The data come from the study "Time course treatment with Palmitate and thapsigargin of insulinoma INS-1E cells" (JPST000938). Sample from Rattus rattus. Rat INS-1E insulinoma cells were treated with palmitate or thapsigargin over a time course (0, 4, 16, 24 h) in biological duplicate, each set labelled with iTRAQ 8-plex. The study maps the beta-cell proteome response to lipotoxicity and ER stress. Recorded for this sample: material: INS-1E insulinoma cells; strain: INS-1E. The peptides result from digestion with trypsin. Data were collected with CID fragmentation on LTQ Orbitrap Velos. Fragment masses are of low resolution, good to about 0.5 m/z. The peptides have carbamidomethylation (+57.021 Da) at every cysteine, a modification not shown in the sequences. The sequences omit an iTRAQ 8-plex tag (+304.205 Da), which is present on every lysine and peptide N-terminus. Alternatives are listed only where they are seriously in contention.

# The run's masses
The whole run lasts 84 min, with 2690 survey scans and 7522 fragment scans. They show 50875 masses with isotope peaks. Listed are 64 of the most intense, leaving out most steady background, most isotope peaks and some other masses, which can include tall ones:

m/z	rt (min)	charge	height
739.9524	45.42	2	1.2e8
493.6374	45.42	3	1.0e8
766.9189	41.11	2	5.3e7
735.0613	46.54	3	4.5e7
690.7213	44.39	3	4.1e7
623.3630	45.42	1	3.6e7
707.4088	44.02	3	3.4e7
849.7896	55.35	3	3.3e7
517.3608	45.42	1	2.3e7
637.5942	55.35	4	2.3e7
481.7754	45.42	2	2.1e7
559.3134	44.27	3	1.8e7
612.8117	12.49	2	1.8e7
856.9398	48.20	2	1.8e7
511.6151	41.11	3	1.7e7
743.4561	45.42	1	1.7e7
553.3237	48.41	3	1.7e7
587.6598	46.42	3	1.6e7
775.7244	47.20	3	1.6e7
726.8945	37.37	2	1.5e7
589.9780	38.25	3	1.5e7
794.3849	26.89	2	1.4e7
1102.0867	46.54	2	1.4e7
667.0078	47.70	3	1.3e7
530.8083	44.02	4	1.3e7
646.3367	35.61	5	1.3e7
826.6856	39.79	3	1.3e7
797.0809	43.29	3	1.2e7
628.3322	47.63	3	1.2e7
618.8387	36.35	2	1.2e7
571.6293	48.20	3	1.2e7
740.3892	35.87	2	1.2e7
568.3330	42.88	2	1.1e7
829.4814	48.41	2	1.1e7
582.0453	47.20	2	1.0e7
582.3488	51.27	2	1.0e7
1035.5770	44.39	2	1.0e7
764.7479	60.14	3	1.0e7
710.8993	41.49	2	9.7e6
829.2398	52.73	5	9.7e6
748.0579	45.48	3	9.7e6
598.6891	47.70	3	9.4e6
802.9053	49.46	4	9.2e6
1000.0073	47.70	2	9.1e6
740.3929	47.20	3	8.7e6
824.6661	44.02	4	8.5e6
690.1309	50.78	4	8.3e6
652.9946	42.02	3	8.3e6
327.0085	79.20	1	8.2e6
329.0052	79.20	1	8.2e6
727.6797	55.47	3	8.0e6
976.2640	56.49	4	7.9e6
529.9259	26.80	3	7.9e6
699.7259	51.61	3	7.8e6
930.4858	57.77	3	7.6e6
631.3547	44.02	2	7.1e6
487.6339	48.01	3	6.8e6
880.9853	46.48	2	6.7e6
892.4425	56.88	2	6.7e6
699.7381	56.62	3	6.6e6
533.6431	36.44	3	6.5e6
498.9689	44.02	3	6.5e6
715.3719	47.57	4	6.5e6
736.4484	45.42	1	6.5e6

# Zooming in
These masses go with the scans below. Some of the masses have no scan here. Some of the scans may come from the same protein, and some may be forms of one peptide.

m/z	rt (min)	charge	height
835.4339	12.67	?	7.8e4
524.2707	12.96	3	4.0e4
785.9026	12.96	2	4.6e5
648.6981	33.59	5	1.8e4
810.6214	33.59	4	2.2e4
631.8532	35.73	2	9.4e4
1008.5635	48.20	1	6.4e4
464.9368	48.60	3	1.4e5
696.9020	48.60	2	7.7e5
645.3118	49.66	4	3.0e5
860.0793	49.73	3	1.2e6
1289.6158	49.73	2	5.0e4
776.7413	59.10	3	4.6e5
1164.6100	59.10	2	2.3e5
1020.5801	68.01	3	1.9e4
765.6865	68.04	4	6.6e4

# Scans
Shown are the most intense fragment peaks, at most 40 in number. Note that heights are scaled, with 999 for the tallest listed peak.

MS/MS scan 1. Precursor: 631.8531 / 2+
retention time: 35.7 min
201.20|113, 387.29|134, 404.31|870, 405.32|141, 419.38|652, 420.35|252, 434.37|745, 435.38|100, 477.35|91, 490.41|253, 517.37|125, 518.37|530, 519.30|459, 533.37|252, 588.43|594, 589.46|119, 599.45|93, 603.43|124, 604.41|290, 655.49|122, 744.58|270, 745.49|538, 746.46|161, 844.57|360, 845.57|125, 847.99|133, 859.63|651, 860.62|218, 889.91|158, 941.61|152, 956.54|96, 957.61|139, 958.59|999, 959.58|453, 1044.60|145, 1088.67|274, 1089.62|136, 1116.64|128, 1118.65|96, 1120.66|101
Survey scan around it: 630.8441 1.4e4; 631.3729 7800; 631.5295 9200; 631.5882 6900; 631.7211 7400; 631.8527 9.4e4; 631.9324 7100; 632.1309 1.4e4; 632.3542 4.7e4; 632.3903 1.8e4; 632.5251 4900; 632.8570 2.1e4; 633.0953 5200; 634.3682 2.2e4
Proposed peptide: NVLLDNDR
Probability: 0.75
From: Tyrosine-protein kinase (Tyk2, A0ABK0LYP8, Rattus norvegicus), if the peptide is right
What each peak is: y(3) (404.31), y(4) (519.30), y(6) (745.49), y(7) (844.57), b(1) (419.38), b(2) (518.37), b(4) (744.58), b(5) (859.63), b(7) (1088.67), y(3)-NH3 (387.29), b(6)-NH3 (956.54), a(2) (490.41), a(3) (603.43), y(3) isotope (405.32), b(1) isotope (420.35), y(6) isotope (746.46), y(7) isotope (845.57), b(5) isotope (860.62), b(7) isotope (1089.62)

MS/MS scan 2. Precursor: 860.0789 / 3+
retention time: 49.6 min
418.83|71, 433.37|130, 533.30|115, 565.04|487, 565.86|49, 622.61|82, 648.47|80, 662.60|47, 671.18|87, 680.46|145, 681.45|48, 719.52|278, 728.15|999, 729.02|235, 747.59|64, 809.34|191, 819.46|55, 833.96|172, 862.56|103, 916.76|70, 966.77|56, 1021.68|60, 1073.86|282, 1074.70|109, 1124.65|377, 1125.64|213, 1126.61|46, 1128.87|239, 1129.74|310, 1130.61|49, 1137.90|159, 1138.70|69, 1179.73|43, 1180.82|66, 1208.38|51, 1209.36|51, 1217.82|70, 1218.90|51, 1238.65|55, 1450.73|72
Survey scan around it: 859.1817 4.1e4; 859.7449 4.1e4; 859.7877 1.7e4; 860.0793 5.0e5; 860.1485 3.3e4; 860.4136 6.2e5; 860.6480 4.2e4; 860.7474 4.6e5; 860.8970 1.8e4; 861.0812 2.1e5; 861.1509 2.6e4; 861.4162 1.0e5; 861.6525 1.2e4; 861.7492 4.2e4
Proposed peptide: QSQVDFDNPDYERFPNFR
Probability: 0.99
From: Hypoxia inducible factor 1 subunit alpha inhibitor (Hif1an, B0BNG5, Rattus norvegicus)
What each peak is: y(4) (533.30), y(5) (680.46), y(6)++ (418.83), y(8)++ (565.04), y(9)++ (622.61), y(10)++ (671.18), y(11)++ (728.15), y(14)++ (916.76), y(17)++ (1073.86), b(1) (433.37), b(3) (648.47), b(4) (747.59), b(5) (862.56), b(7) (1124.65), b(8) (1238.65), b(10) (1450.73), y(6)-NH3 (819.46), a(4) or y(11)-NH3++ (719.52), b(16)++ or y(8) (1128.87), y(5) isotope (681.45), b(7) isotope (1125.64)

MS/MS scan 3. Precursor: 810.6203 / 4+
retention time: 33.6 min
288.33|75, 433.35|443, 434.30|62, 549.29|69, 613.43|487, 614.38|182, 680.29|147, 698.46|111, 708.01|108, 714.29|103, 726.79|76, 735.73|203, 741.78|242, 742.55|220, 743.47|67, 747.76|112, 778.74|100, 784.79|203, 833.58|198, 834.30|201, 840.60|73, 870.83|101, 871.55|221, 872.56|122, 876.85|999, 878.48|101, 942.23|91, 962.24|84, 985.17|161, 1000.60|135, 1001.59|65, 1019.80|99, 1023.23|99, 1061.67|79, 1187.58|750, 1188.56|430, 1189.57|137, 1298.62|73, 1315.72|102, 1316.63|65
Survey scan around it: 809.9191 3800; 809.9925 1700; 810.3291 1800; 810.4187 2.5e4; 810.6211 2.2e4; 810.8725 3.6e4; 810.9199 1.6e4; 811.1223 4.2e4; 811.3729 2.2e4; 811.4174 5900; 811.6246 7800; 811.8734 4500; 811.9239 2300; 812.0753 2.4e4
Proposed peptide: SDRYHHVNSYDEDDTTEEEPVEIR
Probability: 0.90
From: Microtubule-associated serine/threonine-protein kinase 1 (Mast1, Q810W7, Rattus norvegicus)
What each peak is: y(2) (288.33), y(5) (613.43), y(7) (871.55), y(8) (1000.60), b(13)++ (962.24), b(14)++ (1019.80), b(14)+++ (680.29), b(16)+++ (747.76), b(18)+++ (833.58), b(19)+++ (876.85), b(21)+++ (942.23), b(22)+++ (985.17), y(12)-H2O++ or b(15)-H2O+++ (708.01), y(5) isotope (614.38), y(7) isotope (872.56), y(8) isotope (1001.59)

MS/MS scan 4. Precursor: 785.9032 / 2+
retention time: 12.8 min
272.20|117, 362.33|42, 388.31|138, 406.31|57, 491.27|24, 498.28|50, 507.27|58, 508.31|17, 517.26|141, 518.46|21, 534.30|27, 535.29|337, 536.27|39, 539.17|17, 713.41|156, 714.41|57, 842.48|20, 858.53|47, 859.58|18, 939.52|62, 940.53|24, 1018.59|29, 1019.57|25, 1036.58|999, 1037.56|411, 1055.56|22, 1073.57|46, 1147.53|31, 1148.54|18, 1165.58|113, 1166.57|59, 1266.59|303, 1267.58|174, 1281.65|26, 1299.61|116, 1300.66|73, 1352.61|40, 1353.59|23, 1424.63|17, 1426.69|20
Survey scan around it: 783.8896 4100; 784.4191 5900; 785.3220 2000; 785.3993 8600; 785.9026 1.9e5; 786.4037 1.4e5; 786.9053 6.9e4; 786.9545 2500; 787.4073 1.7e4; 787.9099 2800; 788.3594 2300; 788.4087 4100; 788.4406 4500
Proposed peptide: TEPPESQPEPR
Probability: 0.99
From: Zinc finger protein 512 (Zfp512, A0A8I6A0X6, Rattus norvegicus)
What each peak is: y(2) (272.20), y(4) (498.28), y(6) (713.41), y(8) (939.52), y(9) (1036.58), y(10) (1165.58), b(1) (406.31), b(2) (535.29), b(5) (858.53), b(7) (1073.57), b(9) (1299.61), y(9)-H2O (1018.59), y(10)-H2O (1147.53), b(2)-H2O (517.26), b(7)-H2O (1055.56), b(9)-H2O (1281.65), a(2) (507.27), b(2)-H2O isotope (518.46), b(2) isotope (536.27), y(6) isotope (714.41), b(5) isotope (859.58), y(8) isotope (940.53), y(9) isotope (1037.56), y(10) isotope (1166.57), b(9) isotope (1300.66)

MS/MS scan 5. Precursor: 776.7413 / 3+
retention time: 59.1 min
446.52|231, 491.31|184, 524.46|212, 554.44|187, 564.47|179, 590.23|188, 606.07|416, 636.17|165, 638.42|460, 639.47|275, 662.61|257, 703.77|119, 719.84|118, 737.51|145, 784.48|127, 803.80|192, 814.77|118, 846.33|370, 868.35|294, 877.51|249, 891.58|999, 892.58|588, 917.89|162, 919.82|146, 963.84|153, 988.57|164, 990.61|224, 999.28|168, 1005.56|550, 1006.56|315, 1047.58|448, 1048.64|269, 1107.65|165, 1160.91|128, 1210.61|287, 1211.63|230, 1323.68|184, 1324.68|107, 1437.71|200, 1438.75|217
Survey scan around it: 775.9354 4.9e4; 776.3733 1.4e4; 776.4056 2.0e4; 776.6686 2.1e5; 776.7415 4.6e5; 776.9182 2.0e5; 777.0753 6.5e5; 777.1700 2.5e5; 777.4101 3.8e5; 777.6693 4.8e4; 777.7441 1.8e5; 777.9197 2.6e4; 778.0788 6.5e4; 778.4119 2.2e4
Proposed peptide: DGLTGELGYLNPGVFTQSR
Probability: 0.99
From: Vitamin K-dependent gamma-carboxylase (Ggcx, O88496, Rattus norvegicus)
What each peak is: y(4) (491.31), y(5) (638.42), y(6) (737.51), y(8) (891.58), y(8)++ (446.52), y(9) (1005.56), b(3) (590.23), b(6) (877.51), b(7) (990.61), b(8) (1047.58), b(8)++ (524.46), b(9) (1210.61), b(9)++ (606.07), b(10) (1323.68), b(10)++ (662.61), b(11) (1437.71), b(11)++ (719.84), b(14)++ (846.33), b(15)++ (919.82), y(9)-NH3 (988.57), y(8) isotope (892.58), y(9) isotope (1006.56), b(8) isotope (1048.64), b(9) isotope (1211.63), b(10) isotope (1324.68), b(11) isotope (1438.75)

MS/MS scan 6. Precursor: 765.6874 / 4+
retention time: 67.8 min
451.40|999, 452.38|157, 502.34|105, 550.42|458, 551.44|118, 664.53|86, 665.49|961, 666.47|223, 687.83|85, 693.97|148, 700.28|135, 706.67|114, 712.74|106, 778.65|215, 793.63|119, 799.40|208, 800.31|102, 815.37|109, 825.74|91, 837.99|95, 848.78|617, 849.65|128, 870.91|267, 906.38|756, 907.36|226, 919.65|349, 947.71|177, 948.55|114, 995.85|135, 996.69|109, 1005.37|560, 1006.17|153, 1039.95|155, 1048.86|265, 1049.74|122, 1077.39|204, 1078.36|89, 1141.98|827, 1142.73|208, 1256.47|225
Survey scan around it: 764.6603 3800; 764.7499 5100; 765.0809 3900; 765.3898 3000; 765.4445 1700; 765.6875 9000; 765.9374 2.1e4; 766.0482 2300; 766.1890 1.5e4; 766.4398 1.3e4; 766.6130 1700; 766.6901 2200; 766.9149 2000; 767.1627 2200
Proposed peptide: LLFDIPVFHPLVDPTSGELDVK
Probability: 0.99
From: AKT-interacting protein (Aktip, Q5FVH4, Rattus norvegicus)
What each peak is: y(1) (451.40), y(2) (550.42), y(3) (665.49), y(4) (778.65), b(4) (793.63), b(9)++ (693.97), b(11)++ (799.40), b(12)++ (848.78), b(15)++ (1005.37), b(16)++ (1048.86), b(17)++ (1077.39), b(18)++ (1141.98), y(14)++ or b(13)++ (906.38), y(1) isotope (452.38), y(2) isotope (551.44), y(3) isotope (666.47)

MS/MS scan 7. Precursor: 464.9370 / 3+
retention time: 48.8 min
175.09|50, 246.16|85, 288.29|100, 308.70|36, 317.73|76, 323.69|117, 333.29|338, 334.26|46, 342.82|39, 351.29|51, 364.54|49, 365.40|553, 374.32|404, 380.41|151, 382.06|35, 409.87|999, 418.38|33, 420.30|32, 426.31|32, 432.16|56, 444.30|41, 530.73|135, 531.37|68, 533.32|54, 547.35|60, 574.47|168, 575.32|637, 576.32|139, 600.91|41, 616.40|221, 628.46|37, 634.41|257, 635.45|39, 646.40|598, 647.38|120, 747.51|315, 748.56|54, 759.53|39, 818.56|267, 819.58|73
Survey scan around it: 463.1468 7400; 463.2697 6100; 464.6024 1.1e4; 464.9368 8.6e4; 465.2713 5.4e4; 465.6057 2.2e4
Proposed peptide: DLTIAIESAR
Probability: 0.99
From: H(+)/Cl(-) exchange transporter 3 (Clcn3, P51792, Rattus norvegicus)
What each peak is: y(1) (175.09), y(2) (246.16), y(3) (333.29), y(5) (575.32), y(5)++ (288.29), y(6) (646.40), y(6)++ (323.69), y(7) (759.53), y(7)++ (380.41), b(1) (420.30), b(2) (533.32), b(3) (634.41), b(4) (747.51), b(4)++ (374.32), b(5) (818.56), b(5)++ (409.87), b(7)++ (530.73), b(8)++ (574.47), y(4)-H2O (444.30), b(3)-H2O (616.40), b(9)-H2O++ (600.91), y(5) isotope (576.32), b(3) isotope (635.45), y(6) isotope (647.38), b(4) isotope (748.56), b(5) isotope (819.58)

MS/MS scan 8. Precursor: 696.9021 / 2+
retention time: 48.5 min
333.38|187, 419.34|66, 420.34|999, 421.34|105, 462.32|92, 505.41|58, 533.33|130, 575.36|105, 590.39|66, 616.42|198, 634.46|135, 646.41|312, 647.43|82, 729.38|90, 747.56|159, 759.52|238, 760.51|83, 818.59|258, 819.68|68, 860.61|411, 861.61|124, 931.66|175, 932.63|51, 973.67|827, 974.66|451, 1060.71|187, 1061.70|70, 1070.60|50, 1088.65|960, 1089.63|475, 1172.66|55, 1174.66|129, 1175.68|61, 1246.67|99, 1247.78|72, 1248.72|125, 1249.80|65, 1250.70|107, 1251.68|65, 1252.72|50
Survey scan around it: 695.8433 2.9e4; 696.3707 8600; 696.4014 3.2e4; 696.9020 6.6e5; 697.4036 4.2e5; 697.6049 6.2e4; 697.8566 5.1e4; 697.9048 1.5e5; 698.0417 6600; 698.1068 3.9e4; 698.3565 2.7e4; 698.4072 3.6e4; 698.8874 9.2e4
The same neutral mass as scan 7, at another charge and at about the same time. Recurring here: that scan's b(2), b(3), b(4), b(5), y(3), y(5), y(6) and y(7).
Proposed peptide: DLTIAIESAR
Probability: 0.99
From: H(+)/Cl(-) exchange transporter 3 (Clcn3, P51792, Rattus norvegicus)
What each peak is: y(3) (333.38), y(4) (462.32), y(5) (575.36), y(6) (646.41), y(7) (759.52), y(8) (860.61), y(9) (973.67), b(1) (420.34), b(2) (533.33), b(3) (634.46), b(4) (747.56), b(5) (818.59), b(6) (931.66), b(7) (1060.71), b(3)-H2O (616.42), b(4)-H2O (729.38), a(2) (505.41), b(1) isotope (421.34), y(6) isotope (647.43), y(7) isotope (760.51), b(5) isotope (819.68), y(8) isotope (861.61), b(6) isotope (932.63), y(9) isotope (974.66), b(7) isotope (1061.70)

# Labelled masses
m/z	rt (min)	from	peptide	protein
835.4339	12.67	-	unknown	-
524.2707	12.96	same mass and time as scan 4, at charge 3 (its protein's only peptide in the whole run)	TEPPESQPEPR	Zfp512 (rests on one peptide)
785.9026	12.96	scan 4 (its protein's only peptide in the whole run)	TEPPESQPEPR	Zfp512 (rests on one peptide)
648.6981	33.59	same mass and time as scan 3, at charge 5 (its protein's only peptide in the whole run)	SDRYHHVNSYDEDDTTEEEPVEIR	Mast1 (rests on one peptide)
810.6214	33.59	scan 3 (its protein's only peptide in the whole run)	SDRYHHVNSYDEDDTTEEEPVEIR	Mast1 (rests on one peptide)
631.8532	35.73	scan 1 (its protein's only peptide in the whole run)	NVLLDNDR (uncertain)	Tyk2, if the peptide is right (rests on one peptide)
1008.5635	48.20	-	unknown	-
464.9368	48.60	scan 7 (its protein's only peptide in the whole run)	DLTIAIESAR	Clcn3 (rests on one peptide)
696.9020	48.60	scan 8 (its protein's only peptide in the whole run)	DLTIAIESAR	Clcn3 (rests on one peptide)
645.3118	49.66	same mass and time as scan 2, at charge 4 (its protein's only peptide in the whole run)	QSQVDFDNPDYERFPNFR	Hif1an (rests on one peptide)
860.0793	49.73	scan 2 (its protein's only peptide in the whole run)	QSQVDFDNPDYERFPNFR	Hif1an (rests on one peptide)
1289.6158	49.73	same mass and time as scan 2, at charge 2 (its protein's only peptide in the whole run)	QSQVDFDNPDYERFPNFR	Hif1an (rests on one peptide)
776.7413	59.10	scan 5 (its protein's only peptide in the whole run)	DGLTGELGYLNPGVFTQSR	Ggcx (rests on one peptide)
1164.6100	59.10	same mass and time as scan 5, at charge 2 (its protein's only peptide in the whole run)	DGLTGELGYLNPGVFTQSR	Ggcx (rests on one peptide)
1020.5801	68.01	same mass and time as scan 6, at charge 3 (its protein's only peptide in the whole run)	LLFDIPVFHPLVDPTSGELDVK	Aktip (rests on one peptide)
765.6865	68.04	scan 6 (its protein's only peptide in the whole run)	LLFDIPVFHPLVDPTSGELDVK	Aktip (rests on one peptide)